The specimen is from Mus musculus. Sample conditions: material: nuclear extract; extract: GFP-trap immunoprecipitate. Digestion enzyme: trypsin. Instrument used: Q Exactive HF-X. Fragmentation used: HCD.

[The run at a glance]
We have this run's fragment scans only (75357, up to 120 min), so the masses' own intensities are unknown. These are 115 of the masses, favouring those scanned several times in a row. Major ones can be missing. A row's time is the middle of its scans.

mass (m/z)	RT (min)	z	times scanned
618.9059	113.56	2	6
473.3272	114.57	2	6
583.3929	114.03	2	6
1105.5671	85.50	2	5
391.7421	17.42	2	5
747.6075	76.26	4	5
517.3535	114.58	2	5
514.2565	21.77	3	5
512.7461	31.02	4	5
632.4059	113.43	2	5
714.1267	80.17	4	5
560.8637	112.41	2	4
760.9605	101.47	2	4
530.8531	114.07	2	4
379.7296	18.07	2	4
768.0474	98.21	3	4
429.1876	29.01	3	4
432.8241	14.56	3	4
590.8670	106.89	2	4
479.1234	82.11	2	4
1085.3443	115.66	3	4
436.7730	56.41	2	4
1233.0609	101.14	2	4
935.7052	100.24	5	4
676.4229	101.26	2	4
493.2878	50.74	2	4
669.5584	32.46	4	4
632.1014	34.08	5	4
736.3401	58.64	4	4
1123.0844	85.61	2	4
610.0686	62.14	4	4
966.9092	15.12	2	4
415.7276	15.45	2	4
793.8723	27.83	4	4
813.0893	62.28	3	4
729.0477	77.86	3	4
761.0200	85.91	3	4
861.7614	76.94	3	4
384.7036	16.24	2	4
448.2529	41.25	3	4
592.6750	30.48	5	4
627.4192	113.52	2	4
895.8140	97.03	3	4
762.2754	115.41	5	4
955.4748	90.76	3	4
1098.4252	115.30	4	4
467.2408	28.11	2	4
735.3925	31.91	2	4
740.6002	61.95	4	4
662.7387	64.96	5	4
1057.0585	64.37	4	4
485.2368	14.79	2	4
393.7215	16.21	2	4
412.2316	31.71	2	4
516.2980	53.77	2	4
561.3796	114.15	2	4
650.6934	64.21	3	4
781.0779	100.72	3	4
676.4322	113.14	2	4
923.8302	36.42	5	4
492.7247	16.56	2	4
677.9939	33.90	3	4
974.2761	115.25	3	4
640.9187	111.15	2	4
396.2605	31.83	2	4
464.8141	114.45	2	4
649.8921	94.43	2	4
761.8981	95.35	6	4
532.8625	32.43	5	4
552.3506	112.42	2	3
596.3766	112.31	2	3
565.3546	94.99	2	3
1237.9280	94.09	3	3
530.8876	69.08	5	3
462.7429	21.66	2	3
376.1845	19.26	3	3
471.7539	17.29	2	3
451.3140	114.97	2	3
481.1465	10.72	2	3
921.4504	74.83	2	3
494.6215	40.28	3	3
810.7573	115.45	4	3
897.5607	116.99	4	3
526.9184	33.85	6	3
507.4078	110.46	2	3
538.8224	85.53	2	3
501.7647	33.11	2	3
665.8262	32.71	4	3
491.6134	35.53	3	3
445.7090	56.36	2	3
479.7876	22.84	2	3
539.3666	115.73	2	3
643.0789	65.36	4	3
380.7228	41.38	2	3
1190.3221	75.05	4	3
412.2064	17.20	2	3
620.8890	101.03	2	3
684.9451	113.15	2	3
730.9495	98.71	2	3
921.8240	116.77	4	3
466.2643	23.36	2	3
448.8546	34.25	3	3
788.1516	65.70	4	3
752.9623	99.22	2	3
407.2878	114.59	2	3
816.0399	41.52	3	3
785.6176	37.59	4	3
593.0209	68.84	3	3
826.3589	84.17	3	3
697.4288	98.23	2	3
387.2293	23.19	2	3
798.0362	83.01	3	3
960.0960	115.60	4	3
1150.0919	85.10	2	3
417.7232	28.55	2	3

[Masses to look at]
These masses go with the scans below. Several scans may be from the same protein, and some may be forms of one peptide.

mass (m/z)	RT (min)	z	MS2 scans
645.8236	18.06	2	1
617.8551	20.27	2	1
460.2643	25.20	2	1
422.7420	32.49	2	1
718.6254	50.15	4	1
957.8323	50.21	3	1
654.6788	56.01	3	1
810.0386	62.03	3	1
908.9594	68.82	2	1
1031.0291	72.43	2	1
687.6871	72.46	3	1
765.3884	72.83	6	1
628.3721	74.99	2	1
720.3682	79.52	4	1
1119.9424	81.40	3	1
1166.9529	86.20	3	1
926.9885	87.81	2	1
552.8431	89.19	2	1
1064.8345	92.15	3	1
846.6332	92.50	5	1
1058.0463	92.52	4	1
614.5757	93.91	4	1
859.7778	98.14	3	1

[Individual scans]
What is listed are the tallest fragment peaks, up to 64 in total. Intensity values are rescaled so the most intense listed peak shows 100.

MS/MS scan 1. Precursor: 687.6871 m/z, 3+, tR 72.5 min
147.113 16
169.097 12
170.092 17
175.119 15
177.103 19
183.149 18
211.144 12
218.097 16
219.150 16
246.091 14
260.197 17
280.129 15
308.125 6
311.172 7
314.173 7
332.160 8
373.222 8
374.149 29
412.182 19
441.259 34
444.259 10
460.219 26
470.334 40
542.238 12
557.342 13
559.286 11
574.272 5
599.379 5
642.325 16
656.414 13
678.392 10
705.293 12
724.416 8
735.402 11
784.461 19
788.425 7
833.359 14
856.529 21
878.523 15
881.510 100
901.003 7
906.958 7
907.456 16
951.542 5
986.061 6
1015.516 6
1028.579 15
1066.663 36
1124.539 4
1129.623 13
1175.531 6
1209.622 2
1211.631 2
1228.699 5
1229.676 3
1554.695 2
Best match: NMQPAYQVTFPGQEPILK
Certainty: 99%
Next best: none
Annotation: [(147.113, "y1"), (169.097, "internal PA"), (183.149, "internal PI-CO"), (211.144, "internal PI"), (218.097, "a2"), (246.091, "b2"), (260.197, "y2"), (332.160, "internal PAY"), (374.149, "b3"), (412.182, "internal PGQE"), (441.259, "y8^2"), (460.219, "internal QPAY"), (470.334, "y4"), (542.238, "b5"), (559.286, "internal PAYQV"), (599.379, "y5"), (784.461, "y7"), (833.359, "b7"), (881.510, "y8"), (1028.579, "y9"), (1129.623, "y10"), (1228.699, "y11")]

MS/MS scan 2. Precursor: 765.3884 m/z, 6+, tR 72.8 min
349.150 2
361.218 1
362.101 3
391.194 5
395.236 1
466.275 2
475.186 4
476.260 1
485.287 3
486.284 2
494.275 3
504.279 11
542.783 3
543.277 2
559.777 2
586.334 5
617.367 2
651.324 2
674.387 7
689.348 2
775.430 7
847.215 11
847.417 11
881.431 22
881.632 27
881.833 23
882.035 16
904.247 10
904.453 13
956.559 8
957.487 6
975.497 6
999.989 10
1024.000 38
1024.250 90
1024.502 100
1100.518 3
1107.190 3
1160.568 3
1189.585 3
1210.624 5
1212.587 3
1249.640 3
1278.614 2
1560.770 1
Best match: ALATHPGISFYEEPRERPDLQLQDRYEEIDLETGILESR via the M+1 peak
Certainty: 60%
Next best: none
Annotation: [(391.194, "y3"), (476.260, "b5-H2O"), (494.275, "b5"), (504.279, "y4"), (617.367, "y5"), (674.387, "y6"), (689.348, "y17^3"), (775.430, "y7"), (1024.502, "y17-H2O^2"), (1210.624, "y20^2")]

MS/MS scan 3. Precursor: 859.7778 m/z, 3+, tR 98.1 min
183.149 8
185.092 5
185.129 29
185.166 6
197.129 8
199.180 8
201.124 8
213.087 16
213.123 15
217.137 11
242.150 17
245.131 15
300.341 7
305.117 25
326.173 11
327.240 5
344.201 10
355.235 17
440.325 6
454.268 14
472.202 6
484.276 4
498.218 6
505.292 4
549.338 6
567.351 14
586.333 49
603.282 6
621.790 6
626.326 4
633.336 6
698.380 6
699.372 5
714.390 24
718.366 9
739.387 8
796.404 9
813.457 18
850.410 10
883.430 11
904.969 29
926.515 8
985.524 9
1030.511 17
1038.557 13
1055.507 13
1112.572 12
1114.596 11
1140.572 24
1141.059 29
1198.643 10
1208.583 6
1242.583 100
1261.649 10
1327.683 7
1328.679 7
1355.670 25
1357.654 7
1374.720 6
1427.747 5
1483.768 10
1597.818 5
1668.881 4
Best match: ALIGLEGDPDLKLPDFSYCILER
Certainty: 99%
Next best: none
Annotation: [(185.129, "b2"), (326.173, "internal PDL"), (327.240, "a4"), (355.235, "b4"), (454.268, "internal PDLK"), (567.351, "internal PDLKL"), (621.790, "y10^2"), (633.336, "y5"), (796.404, "y6"), (883.430, "y7"), (904.969, "y15^2"), (1030.511, "y8"), (1055.507, "y18^2"), (1140.572, "y20^2"), (1242.583, "y10"), (1355.670, "y11"), (1483.768, "y12")]

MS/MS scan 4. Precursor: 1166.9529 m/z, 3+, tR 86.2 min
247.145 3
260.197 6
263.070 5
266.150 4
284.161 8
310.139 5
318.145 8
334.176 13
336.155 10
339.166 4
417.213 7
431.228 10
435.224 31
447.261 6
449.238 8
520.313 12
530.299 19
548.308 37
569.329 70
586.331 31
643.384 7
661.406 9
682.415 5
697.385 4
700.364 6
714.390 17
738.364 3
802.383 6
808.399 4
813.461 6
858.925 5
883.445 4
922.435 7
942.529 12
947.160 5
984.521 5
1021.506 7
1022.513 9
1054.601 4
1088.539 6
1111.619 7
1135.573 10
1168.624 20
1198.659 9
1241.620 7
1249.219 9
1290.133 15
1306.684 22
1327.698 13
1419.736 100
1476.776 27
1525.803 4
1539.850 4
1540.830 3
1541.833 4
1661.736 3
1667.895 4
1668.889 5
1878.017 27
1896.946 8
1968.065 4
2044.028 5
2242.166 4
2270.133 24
Best match: ITSFVIPEPSLTSQTVQEVSREQPYLPPDIK
Certainty: 90%
Next best: none
Annotation: [(247.145, "internal FV"), (260.197, "y2"), (284.161, "b3-H2O"), (310.139, "internal PPD"), (318.145, "internal TSF-H2O"), (334.176, "internal SFV"), (336.155, "internal TSF"), (431.228, "b4-H2O"), (435.224, "internal TSFV"), (447.261, "internal SFVI"), (449.238, "b4"), (520.313, "a5"), (530.299, "b5-H2O"), (548.308, "b5"), (569.329, "y5"), (643.384, "b6-H2O"), (682.415, "y6"), (942.529, "y8"), (1306.684, "y23^2"), (1327.698, "b24^2"), (1419.736, "y25^2"), (1525.803, "y27^2"), (1541.833, "y13")]

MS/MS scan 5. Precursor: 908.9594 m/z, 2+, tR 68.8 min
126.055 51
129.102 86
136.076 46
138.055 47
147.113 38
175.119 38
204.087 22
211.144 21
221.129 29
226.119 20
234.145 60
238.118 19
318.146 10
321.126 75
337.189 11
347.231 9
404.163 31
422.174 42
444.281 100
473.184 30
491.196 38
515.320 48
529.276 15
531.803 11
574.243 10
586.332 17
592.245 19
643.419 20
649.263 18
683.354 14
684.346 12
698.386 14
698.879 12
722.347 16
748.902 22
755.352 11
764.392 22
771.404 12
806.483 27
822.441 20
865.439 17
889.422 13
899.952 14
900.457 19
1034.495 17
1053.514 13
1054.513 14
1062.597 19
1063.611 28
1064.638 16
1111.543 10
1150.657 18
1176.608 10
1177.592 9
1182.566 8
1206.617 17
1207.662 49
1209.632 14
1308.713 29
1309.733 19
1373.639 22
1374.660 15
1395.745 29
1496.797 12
Best match: (ac)-MFTSTGSSGLYKAPLSK
Certainty: 99%
Next best: none
Annotation: [(129.102, "y1-H2O"), (136.076, "imm. Y"), (147.113, "y1"), (211.144, "internal PL"), (234.145, "y2"), (321.126, "b2"), (347.231, "y3"), (404.163, "b3-H2O"), (422.174, "b3"), (444.281, "y4"), (491.196, "b4-H2O"), (515.320, "y5"), (592.245, "b5-H2O"), (643.419, "y6"), (649.263, "b6-H2O"), (698.386, "y14^2"), (748.902, "y15^2"), (806.483, "y7"), (822.441, "y16^2"), (899.952, "precursor-H2O^2"), (900.457, "precursor-NH3^2"), (1063.611, "y10"), (1150.657, "y11"), (1207.662, "y12"), (1308.713, "y13"), (1373.639, "b13"), (1395.745, "y14"), (1496.797, "y15")]

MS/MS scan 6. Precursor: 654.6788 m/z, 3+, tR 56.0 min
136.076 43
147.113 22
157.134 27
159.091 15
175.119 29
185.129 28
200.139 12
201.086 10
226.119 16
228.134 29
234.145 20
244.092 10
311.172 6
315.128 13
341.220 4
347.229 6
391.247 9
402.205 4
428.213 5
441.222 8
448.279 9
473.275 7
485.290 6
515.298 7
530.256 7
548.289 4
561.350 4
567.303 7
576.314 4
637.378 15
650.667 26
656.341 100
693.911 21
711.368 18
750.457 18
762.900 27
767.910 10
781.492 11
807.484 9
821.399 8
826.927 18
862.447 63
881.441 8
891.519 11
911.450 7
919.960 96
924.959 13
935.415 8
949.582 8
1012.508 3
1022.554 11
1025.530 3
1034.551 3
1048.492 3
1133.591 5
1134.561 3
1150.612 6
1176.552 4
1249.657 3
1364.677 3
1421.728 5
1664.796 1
Best match: IAENLGDVQMSDKITISK
Certainty: 99%
Next best: none
Annotation: [(147.113, "y1"), (157.134, "a2"), (185.129, "b2"), (234.145, "y2"), (315.128, "internal AEN"), (347.229, "y3"), (428.213, "b4"), (448.279, "y4"), (711.368, "y13^2"), (767.910, "y14^2"), (891.519, "y8"), (1022.554, "y9"), (1133.591, "y10-NH3"), (1150.612, "y10"), (1421.728, "y13")]

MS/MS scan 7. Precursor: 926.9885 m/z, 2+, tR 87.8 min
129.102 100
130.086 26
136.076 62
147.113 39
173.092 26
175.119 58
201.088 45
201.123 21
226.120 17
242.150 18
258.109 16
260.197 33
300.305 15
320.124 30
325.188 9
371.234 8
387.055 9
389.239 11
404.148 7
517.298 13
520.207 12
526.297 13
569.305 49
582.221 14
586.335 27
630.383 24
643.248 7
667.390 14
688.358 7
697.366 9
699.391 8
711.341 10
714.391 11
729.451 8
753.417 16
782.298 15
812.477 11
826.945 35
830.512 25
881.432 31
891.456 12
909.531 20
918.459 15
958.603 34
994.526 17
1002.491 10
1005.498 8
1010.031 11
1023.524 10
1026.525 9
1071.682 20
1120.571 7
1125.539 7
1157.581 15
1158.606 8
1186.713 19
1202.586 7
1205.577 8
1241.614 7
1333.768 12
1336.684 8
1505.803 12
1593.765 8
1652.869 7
Best match: AEFGDFDIKTVLQEIK
Certainty: 99%
Next best: none
Annotation: [(129.102, "y1-H2O"), (130.086, "y1-NH3"), (147.113, "y1"), (173.092, "a2"), (201.088, "b2"), (201.123, "internal TV"), (242.150, "internal LQ"), (258.109, "internal QE"), (260.197, "y2"), (320.124, "internal FGD"), (371.234, "y3-H2O"), (389.239, "y3"), (517.298, "y4"), (520.207, "b5"), (630.383, "y5"), (667.390, "y11^2"), (729.451, "y6"), (753.417, "y13^2"), (782.298, "b7"), (812.477, "y7-H2O"), (826.945, "y14^2"), (830.512, "y7"), (891.456, "y15^2"), (918.459, "precursor-NH3^2"), (958.603, "y8"), (1071.682, "y9"), (1186.713, "y10"), (1205.577, "b11-H2O"), (1333.768, "y11"), (1336.684, "b12"), (1505.803, "y13"), (1593.765, "b14"), (1652.869, "y14")]

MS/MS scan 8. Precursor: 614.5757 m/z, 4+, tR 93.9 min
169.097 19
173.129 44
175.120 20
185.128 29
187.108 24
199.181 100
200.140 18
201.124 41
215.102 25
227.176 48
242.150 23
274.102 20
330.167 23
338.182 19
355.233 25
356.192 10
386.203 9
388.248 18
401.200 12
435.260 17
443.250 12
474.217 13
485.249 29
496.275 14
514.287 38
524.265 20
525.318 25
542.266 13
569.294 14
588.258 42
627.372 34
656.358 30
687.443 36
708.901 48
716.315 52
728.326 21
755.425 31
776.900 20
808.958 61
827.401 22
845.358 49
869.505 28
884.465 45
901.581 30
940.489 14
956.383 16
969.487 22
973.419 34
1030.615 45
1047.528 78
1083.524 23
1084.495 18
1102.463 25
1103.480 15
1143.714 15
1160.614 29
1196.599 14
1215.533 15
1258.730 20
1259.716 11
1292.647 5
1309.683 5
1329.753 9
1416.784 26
Best match: VDAYHLQLQNLLYEVMHLQK
Certainty: 99%
Next best: none
Annotation: [(187.108, "a2"), (215.102, "b2"), (355.233, "internal LQL"), (356.192, "internal LQN"), (388.248, "y3"), (485.249, "internal AYHL"), (524.265, "y8^2"), (525.318, "y4"), (656.358, "y5"), (755.425, "y6"), (827.401, "b7"), (884.465, "y7"), (940.489, "b8"), (1047.528, "y8"), (1160.614, "y9")]
Looks chimeric with: ILSISADIETIGEILKK (3+, m/z 615.03): b2 227.176, y6 687.443, y9 1030.615, y11 1258.730, y12 1329.753, y13 1416.784

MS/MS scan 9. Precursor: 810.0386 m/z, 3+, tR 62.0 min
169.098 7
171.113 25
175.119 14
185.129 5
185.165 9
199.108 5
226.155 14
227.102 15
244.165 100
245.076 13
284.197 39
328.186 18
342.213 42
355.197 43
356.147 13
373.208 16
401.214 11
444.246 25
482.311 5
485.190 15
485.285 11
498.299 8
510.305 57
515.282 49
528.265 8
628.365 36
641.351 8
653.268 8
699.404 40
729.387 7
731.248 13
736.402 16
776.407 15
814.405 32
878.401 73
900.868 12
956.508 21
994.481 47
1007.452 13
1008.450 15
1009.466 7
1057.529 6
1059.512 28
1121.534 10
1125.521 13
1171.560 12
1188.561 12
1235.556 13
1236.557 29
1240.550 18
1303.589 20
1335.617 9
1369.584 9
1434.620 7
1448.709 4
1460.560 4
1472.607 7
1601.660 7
Best match: KAAAPAPEEEMDECEQALAAEPK
Certainty: 99%
Next best: none
Annotation: [(169.098, "internal AP"), (185.129, "internal AL"), (199.108, "internal PE-CO"), (226.155, "y2-H2O"), (227.102, "internal PE"), (244.165, "y2"), (245.076, "internal DE"), (342.213, "b4"), (355.197, "y3-H2O"), (356.147, "internal PEE"), (373.208, "y3"), (444.246, "y4"), (482.311, "a6"), (485.190, "internal PEEE"), (510.305, "b6"), (515.282, "y5"), (628.365, "y6"), (699.404, "y7"), (736.402, "b8"), (900.868, "b17^2"), (956.508, "y9"), (994.481, "b10"), (1059.512, "y10"), (1125.521, "b11"), (1188.561, "y11"), (1240.550, "b12"), (1303.589, "y12"), (1369.584, "b13"), (1434.620, "y13"), (1472.607, "b14"), (1601.660, "b15")]

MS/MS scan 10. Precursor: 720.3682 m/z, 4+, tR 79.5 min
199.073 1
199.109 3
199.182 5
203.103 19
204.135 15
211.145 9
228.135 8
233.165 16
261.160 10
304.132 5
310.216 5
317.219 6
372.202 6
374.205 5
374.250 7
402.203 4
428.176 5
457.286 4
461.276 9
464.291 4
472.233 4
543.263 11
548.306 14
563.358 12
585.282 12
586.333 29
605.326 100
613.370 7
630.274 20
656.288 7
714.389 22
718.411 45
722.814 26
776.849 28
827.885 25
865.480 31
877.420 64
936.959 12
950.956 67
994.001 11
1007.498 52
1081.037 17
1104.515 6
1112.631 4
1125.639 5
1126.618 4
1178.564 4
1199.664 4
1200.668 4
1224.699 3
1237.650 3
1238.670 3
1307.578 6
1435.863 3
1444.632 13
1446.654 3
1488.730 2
Best match: RKENGWYDEEHPLVFLFLGSSGIGK
Certainty: 99%
Next best: none
Annotation: [(204.135, "y2"), (211.145, "internal PL"), (228.135, "internal GIG"), (233.165, "internal FL-CO"), (261.160, "internal FL"), (310.216, "internal PLV"), (317.219, "y3"), (457.286, "internal PLVF"), (461.276, "y5"), (548.306, "y6"), (585.282, "b14^3"), (605.326, "y7"), (718.411, "y8"), (722.814, "b11^2"), (827.885, "b13^2"), (865.480, "y9"), (877.420, "b14^2"), (950.956, "b15^2"), (1007.498, "b16^2"), (1081.037, "b17^2"), (1125.639, "y11"), (1224.699, "y12"), (1307.578, "b10"), (1444.632, "b11")]

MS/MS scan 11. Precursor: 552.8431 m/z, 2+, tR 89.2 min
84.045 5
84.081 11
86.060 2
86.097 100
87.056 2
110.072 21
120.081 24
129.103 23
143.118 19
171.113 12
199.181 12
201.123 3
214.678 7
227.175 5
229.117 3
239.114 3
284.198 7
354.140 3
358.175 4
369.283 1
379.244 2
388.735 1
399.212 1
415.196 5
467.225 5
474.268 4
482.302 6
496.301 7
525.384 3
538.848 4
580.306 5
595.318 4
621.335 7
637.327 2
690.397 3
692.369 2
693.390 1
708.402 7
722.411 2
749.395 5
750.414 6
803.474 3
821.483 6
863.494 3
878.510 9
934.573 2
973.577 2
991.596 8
Best match: no confident match

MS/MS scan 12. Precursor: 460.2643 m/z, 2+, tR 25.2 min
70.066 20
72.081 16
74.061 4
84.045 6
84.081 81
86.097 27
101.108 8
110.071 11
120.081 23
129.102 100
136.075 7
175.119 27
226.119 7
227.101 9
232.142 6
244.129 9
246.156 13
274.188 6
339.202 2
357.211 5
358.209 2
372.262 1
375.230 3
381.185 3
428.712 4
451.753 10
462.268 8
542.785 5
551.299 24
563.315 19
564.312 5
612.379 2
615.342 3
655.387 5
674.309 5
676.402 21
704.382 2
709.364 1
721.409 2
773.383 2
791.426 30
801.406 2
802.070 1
Best match: KDITSSIR
Certainty: 99%
Next best: none
Annotation: [(74.061, "imm. T"), (84.081, "imm. K-NH3"), (86.097, "imm. L/I"), (101.108, "a1"), (175.119, "y1"), (226.119, "b2-H2O"), (227.101, "b2-NH3"), (244.129, "b2"), (339.202, "b3-H2O"), (357.211, "b3"), (358.209, "y3-NH3"), (375.230, "y3"), (451.753, "precursor-NH3^2"), (462.268, "y4"), (563.315, "y5"), (676.402, "y6"), (791.426, "y7")]

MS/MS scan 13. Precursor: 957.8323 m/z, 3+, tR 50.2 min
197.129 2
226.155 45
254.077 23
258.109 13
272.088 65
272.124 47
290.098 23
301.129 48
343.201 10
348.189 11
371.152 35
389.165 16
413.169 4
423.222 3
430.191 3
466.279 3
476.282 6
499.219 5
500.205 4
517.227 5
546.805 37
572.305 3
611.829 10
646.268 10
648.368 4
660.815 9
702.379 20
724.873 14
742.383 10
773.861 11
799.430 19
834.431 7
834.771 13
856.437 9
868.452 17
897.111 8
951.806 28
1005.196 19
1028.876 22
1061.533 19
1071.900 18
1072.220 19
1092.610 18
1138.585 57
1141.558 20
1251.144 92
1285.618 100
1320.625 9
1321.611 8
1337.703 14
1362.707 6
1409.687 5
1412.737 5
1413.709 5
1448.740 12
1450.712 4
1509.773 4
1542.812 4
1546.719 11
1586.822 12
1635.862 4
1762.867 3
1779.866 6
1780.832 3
Best match: EAAVPKPSAPSRVEDSGTPPVPTPSEIR
Certainty: 90%
Next best: none
Annotation: [(272.124, "b3"), (546.805, "y10^2"), (702.379, "y6"), (799.430, "y7"), (834.431, "b9-NH3"), (1092.610, "y10"), (1138.585, "y22^2"), (1251.144, "y24^2"), (1337.703, "y13"), (1362.707, "y27-H2O^2"), (1762.867, "b18-NH3")]

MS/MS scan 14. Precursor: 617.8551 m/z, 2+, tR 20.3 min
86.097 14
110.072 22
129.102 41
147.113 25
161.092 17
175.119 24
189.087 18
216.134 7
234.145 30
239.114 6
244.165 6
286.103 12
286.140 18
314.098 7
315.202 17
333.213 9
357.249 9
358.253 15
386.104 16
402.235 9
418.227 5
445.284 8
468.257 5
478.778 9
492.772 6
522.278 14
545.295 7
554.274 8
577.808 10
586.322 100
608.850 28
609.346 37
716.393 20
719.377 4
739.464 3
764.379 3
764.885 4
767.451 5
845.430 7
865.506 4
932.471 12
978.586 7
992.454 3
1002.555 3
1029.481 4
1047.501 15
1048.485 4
Best match: QQLLRQPHSK
Certainty: 99%
Next best: none
Annotation: [(86.097, "imm. L/I"), (110.072, "imm. H"), (129.102, "y1-H2O"), (147.113, "y1"), (216.134, "y2-H2O"), (234.145, "y2"), (239.114, "b2-H2O"), (468.257, "y4"), (492.772, "b8-NH3^2"), (608.850, "precursor-H2O^2"), (609.346, "precursor-NH3^2"), (767.451, "b6"), (865.506, "y7"), (978.586, "y8")]

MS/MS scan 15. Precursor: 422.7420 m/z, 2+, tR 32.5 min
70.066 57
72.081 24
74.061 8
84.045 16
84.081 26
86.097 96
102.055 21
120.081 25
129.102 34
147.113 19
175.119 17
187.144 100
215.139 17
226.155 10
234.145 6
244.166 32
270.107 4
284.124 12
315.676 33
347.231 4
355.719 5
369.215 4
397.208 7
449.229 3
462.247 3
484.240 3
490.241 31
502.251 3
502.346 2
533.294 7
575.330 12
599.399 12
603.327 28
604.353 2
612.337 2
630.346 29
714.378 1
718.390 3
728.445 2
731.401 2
Best match: TLPGELSK
Certainty: 99%
Next best: none
Annotation: [(70.066, "imm. P"), (74.061, "a1"), (84.045, "imm. E-H2O"), (84.081, "imm. K-NH3"), (86.097, "imm. L/I"), (102.055, "imm. E"), (129.102, "y1-H2O"), (147.113, "y1"), (187.144, "a2"), (215.139, "b2"), (234.145, "y2"), (284.124, "internal PGE"), (315.676, "y6^2"), (347.231, "y3"), (369.215, "b4"), (397.208, "internal LPGE"), (484.240, "internal PGELS"), (533.294, "y5"), (612.337, "y6-H2O"), (630.346, "y6")]

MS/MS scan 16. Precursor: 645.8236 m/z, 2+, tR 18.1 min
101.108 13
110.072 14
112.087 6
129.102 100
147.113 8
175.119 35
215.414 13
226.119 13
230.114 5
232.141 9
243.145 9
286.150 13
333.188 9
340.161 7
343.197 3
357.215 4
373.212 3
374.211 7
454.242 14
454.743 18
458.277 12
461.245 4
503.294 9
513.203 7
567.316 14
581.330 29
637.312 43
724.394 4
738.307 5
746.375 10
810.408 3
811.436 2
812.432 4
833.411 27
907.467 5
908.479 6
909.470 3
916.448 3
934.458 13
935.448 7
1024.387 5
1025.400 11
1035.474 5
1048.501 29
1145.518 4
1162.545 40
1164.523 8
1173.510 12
Best match: KNNTSENGLTGR
Certainty: 99%
Next best: none
Annotation: [(101.108, "a1"), (112.087, "imm. R-NH3"), (175.119, "y1"), (226.119, "b2-NH3"), (232.141, "y2"), (243.145, "b2"), (333.188, "y3"), (340.161, "b3-NH3"), (503.294, "y5"), (637.312, "precursor-NH3^2"), (746.375, "y7"), (833.411, "y8"), (916.448, "y9-H2O"), (934.458, "y9"), (1048.501, "y10"), (1145.518, "y11-NH3"), (1162.545, "y11")]

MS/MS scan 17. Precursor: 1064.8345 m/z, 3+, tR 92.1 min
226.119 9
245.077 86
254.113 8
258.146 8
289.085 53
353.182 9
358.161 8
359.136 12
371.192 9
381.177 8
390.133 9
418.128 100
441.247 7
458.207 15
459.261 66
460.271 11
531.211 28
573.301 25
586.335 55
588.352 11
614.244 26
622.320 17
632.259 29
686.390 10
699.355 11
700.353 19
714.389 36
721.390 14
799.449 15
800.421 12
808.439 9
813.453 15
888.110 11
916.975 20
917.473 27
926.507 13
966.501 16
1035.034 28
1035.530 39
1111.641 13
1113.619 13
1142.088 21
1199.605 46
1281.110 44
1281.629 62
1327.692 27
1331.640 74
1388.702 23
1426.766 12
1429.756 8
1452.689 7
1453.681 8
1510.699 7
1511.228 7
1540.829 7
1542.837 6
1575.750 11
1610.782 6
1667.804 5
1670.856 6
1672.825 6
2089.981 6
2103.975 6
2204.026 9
Best match: (ac)-MDELTYDDVHVNFTREEWALLNPSQK
Certainty: 90%
Next best: none
Annotation: [(245.077, "internal DE"), (258.146, "y2-NH3"), (289.085, "b2"), (358.161, "internal DEL"), (390.133, "a3"), (418.128, "b3"), (441.247, "y4-H2O"), (459.261, "y4"), (531.211, "b4"), (573.301, "y5"), (614.244, "b5-H2O"), (632.259, "b5"), (686.390, "y6"), (916.975, "y15^2"), (917.473, "y15^2 iso1"), (966.501, "y16^2"), (1035.034, "y17^2"), (1035.530, "y17^2 iso1"), (1142.088, "y19^2"), (1199.605, "y20^2"), (1281.110, "y21^2"), (1331.640, "y22^2"), (1452.689, "y24^2")]

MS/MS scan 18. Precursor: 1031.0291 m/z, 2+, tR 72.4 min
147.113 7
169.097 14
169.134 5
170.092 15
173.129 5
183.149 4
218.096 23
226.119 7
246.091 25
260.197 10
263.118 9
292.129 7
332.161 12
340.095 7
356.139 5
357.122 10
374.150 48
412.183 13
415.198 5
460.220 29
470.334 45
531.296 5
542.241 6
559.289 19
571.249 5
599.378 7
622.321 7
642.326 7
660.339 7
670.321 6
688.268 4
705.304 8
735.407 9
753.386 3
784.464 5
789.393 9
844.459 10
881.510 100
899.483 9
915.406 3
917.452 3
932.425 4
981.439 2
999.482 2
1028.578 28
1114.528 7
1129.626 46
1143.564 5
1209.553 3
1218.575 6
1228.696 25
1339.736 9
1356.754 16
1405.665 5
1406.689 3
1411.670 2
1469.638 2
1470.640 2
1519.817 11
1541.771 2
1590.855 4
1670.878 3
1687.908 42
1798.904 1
The same neutral mass as scan 1, in a different charge state and at about the same time. Shared peaks include that scan's y2, y4, y5, y7, y8, y9, y10 and y11.
Best match: NMQPAYQVTFPGQEPILK
Certainty: 99%
Next best: none
Annotation: [(147.113, "y1"), (169.097, "internal PA"), (218.096, "a2"), (226.119, "internal QP"), (246.091, "b2"), (260.197, "y2"), (292.129, "internal YQ"), (332.161, "internal PAY"), (356.139, "b3-H2O"), (357.122, "b3-NH3"), (374.150, "b3"), (412.183, "internal PGQE"), (460.220, "internal QPAY"), (470.334, "y4"), (542.241, "b5"), (559.289, "internal PAYQV"), (599.378, "y5"), (622.321, "internal PGQEPI"), (660.339, "internal PAYQVT"), (705.304, "b6"), (784.464, "y7"), (844.459, "y15^2"), (881.510, "y8"), (899.483, "y16-H2O^2"), (915.406, "b8-NH3"), (932.425, "b8"), (1028.578, "y9"), (1129.626, "y10"), (1228.696, "y11"), (1339.736, "y12-NH3"), (1356.754, "y12"), (1519.817, "y13"), (1590.855, "y14"), (1670.878, "y15-NH3"), (1687.908, "y15")]

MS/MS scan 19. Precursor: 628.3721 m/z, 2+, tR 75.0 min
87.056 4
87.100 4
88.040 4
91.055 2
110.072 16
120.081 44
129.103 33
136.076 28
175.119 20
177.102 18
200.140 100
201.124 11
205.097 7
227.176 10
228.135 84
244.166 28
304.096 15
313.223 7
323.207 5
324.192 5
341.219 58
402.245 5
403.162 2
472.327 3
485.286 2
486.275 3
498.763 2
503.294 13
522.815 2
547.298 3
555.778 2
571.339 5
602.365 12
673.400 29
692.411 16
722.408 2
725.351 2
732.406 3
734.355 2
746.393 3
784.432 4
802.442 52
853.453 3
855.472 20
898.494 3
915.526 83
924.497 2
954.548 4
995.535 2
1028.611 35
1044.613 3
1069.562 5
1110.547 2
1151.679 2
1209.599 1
Best match: NLIIEAVTNLR
Certainty: 99%
Next best: none
Annotation: [(87.056, "a1"), (175.119, "y1"), (200.140, "a2"), (201.124, "internal VT"), (227.176, "internal LI"), (228.135, "b2"), (313.223, "a3"), (323.207, "b3-H2O"), (324.192, "b3-NH3"), (341.219, "b3"), (402.245, "y3"), (485.286, "y4-H2O"), (503.294, "y4"), (602.365, "y5"), (673.400, "y6"), (784.432, "y7-H2O"), (802.442, "y7"), (898.494, "y8-NH3"), (915.526, "y8"), (1028.611, "y9")]
Looks chimeric with: GMDVYGYLLAR (2+, m/z 629.32): b3 304.096, b4 403.162, y4 472.327, y6 692.411, y7 855.472, y8 954.548, y9 1069.562

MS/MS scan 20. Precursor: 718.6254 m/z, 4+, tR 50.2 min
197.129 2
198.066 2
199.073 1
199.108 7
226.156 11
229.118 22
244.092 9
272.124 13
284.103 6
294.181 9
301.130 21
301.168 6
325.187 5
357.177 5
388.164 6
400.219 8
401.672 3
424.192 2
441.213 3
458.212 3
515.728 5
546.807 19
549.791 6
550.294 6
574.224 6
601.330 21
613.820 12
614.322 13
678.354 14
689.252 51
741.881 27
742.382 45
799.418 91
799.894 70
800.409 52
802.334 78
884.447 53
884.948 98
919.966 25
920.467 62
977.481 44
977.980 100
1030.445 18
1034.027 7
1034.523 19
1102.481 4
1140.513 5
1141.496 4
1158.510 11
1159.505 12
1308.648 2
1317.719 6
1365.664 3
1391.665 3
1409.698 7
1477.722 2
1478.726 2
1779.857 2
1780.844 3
Best match: EAAVPKPSAPSRVEDSGTPPVPTPSEIR
Certainty: 60%
Next best: none
Annotation: [(272.124, "b3"), (301.168, "y5^2"), (400.219, "y7^2"), (546.807, "y10^2"), (601.330, "y5")]
Looks chimeric with: YHSADDILDAGLDQQQRPQYIHER (4+, m/z 717.85): b2 301.130, b3 388.164, b5 574.224, b6 689.252, b7 802.334, b9 1030.445, b11 1158.510

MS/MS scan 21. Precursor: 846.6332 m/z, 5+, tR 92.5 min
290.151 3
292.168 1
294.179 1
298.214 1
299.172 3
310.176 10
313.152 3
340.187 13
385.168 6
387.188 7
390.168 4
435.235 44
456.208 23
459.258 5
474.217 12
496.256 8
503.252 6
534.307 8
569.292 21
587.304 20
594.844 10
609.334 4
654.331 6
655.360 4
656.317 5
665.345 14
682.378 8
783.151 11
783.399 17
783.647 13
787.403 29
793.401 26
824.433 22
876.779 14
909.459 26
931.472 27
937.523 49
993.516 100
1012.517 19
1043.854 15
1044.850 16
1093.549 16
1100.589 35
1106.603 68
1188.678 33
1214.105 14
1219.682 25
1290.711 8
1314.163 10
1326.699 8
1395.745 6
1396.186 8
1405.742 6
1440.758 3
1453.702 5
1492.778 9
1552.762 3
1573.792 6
Best match: ALVAFHQGIYPELYSILESHSFESANHPLLQQLWYK
Certainty: 90%
Next best: none
Annotation: [(299.172, "internal QGI"), (310.176, "y2"), (340.187, "internal PEL"), (390.168, "internal YPE"), (496.256, "y3"), (503.252, "internal IYPE"), (594.844, "y9^2"), (609.334, "y4"), (654.331, "y16^3"), (793.401, "b14-NH3^2"), (824.433, "b8"), (937.523, "b9"), (1043.854, "y26^3"), (1100.589, "b10"), (1188.678, "y9"), (1214.105, "y20^2"), (1314.163, "y22^2"), (1326.699, "b12")]
Looks chimeric with: SLSDALISLQMVYPR (2+, m/z 846.95): y3 435.235, b5 474.217, b6 587.304, y5 665.345, y8 993.516, y9 1106.603, y10 1219.682, y12 1405.742, y13 1492.778

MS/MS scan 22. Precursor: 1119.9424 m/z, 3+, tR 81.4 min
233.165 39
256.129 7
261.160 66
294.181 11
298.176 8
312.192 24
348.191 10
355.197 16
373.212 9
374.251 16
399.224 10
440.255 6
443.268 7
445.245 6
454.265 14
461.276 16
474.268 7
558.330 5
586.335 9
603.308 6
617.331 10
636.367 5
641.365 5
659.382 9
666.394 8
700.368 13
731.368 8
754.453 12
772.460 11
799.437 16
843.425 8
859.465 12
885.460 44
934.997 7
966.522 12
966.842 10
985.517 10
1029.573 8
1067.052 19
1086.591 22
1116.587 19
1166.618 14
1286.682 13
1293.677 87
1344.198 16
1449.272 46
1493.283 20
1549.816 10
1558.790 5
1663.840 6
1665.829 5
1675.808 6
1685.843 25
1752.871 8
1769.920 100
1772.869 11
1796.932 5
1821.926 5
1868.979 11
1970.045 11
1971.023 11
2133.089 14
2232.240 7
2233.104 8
Best match: LFLSPLTPSAVVYTVPNSGQTVGAVKQEGLER
Certainty: 99%
Next best: none
Annotation: [(233.165, "a2"), (256.129, "internal PSA"), (261.160, "b2"), (294.181, "internal PLT-H2O"), (298.176, "internal LSP"), (312.192, "internal PLT"), (348.191, "internal FLS"), (355.197, "internal PSAV"), (399.224, "internal SPLT"), (443.268, "b4-H2O"), (445.245, "internal FLSP"), (454.265, "internal PSAVV"), (461.276, "b4"), (474.268, "y4"), (558.330, "b5"), (603.308, "y5"), (617.331, "internal PSAVVY"), (731.368, "y6"), (754.453, "b7-H2O"), (772.460, "b7"), (859.465, "y7"), (885.460, "y17^2"), (934.997, "y18^2"), (985.517, "y19^2"), (1029.573, "y9"), (1067.052, "y20^2"), (1086.591, "y10"), (1116.587, "y21^2"), (1293.677, "y25^2"), (1344.198, "y26^2"), (1449.272, "y28^2"), (1752.871, "y17-NH3"), (1769.920, "y17"), (1868.979, "y18"), (1970.045, "y19"), (2133.089, "y20")]

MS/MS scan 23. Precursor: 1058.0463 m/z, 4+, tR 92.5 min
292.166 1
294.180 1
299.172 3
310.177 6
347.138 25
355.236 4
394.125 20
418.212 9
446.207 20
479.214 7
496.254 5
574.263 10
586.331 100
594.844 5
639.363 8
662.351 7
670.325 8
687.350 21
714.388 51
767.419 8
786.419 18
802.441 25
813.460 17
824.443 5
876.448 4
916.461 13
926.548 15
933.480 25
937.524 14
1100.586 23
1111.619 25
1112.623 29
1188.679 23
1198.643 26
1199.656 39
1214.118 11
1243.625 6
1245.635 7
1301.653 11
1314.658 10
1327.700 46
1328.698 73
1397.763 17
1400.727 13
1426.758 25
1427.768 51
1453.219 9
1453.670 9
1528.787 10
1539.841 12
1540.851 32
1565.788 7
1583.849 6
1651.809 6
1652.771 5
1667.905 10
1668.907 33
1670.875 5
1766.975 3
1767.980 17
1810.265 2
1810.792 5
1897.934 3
Same neutral mass as scan 21, in a different charge state and at about the same time. The peaks in common include that scan's b8, b9, b10, y2, y3, y9, y9^2 and y20^2.
Best match: ALVAFHQGIYPELYSILESHSFESANHPLLQQLWYK
Certainty: 90%
Next best: none
Annotation: [(292.166, "y2-H2O"), (299.172, "internal QGI"), (310.177, "y2"), (355.236, "b4"), (496.254, "y3"), (586.331, "y9-NH3^2"), (594.844, "y9^2"), (639.363, "b6"), (767.419, "b7"), (824.443, "b8"), (876.448, "y22^3"), (937.524, "b9"), (1100.586, "b10"), (1188.679, "y9"), (1214.118, "y20^2"), (1243.625, "b22-NH3^2")]

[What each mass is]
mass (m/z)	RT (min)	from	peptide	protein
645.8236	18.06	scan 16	KNNTSENGLTGR	Gtf3c1
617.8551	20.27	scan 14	QQLLRQPHSK	Nop2
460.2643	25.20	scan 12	KDITSSIR	Gtf3c1
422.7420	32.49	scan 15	TLPGELSK	Nop2
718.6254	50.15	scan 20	EAAVPKPSAPSRVEDSGTPPVPTPSEIR (uncertain)	a variant or close relative of Nop2, if the peptide is right
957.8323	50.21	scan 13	EAAVPKPSAPSRVEDSGTPPVPTPSEIR	a variant or close relative of Nop2
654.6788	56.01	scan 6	IAENLGDVQMSDKITISK	Clpb
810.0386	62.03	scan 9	KAAAPAPEEEMDECEQALAAEPK	Eef1g
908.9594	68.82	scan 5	(ac)-MFTSTGSSGLYKAPLSK	Ubac2
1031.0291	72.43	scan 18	NMQPAYQVTFPGQEPILK	Eif2d
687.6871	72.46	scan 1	NMQPAYQVTFPGQEPILK	Eif2d
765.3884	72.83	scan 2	ALATHPGISFYEEPRERPDLQLQDRYEEIDLETGILESR via the M+1 peak (uncertain)	Gtf3c1, if the peptide is right
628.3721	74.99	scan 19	NLIIEAVTNLR	Gtf3c1
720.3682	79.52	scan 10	RKENGWYDEEHPLVFLFLGSSGIGK	Clpb
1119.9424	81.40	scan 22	LFLSPLTPSAVVYTVPNSGQTVGAVKQEGLER	Six4
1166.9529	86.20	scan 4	ITSFVIPEPSLTSQTVQEVSREQPYLPPDIK	Eif2d
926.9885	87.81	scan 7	AEFGDFDIKTVLQEIK	Phf6
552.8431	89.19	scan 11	not assigned	-
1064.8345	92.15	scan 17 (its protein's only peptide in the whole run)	(ac)-MDELTYDDVHVNFTREEWALLNPSQK	a variant or close relative of Zfp808 (rests on one peptide)
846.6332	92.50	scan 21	ALVAFHQGIYPELYSILESHSFESANHPLLQQLWYK	Six4
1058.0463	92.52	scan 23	ALVAFHQGIYPELYSILESHSFESANHPLLQQLWYK	Six4
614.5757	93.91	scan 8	VDAYHLQLQNLLYEVMHLQK	Thoc5
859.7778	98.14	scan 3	ALIGLEGDPDLKLPDFSYCILER	Gtf3c1

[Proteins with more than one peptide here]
- Scans 1, 4 and 18: 2 peptides of Eukaryotic translation initiation factor 2D (Eif2d, Q61211). These scans cover residues 339-369 and 454-471 of its 570 residues.
- Scans 3, 12, 16 and 19: 4 peptides of General transcription factor 3C polypeptide 1 (Gtf3c1, Q8K284). These scans cover residues 121-128, 161-183, 619-629 and 1138-1149 of its 2101 residues. Scan 2 may belong here too.
- Scans 6 and 10: 2 peptides of Mitochondrial disaggregase (Clpb, Q60649). These scans cover residues 333-357 and 491-508 of its 677 residues.
- Scans 13, 14 and 15: 3 peptides of 28S rRNA (cytosine-C(5))-methyltransferase (Nop2, Q922K7) or of its close relatives. Scan 20 may belong here too.
- Scans 21, 22 and 23: 2 peptides of Homeobox protein SIX4 (Six4, Q61321). These scans cover residues 146-181 and 537-568 of its 775 residues.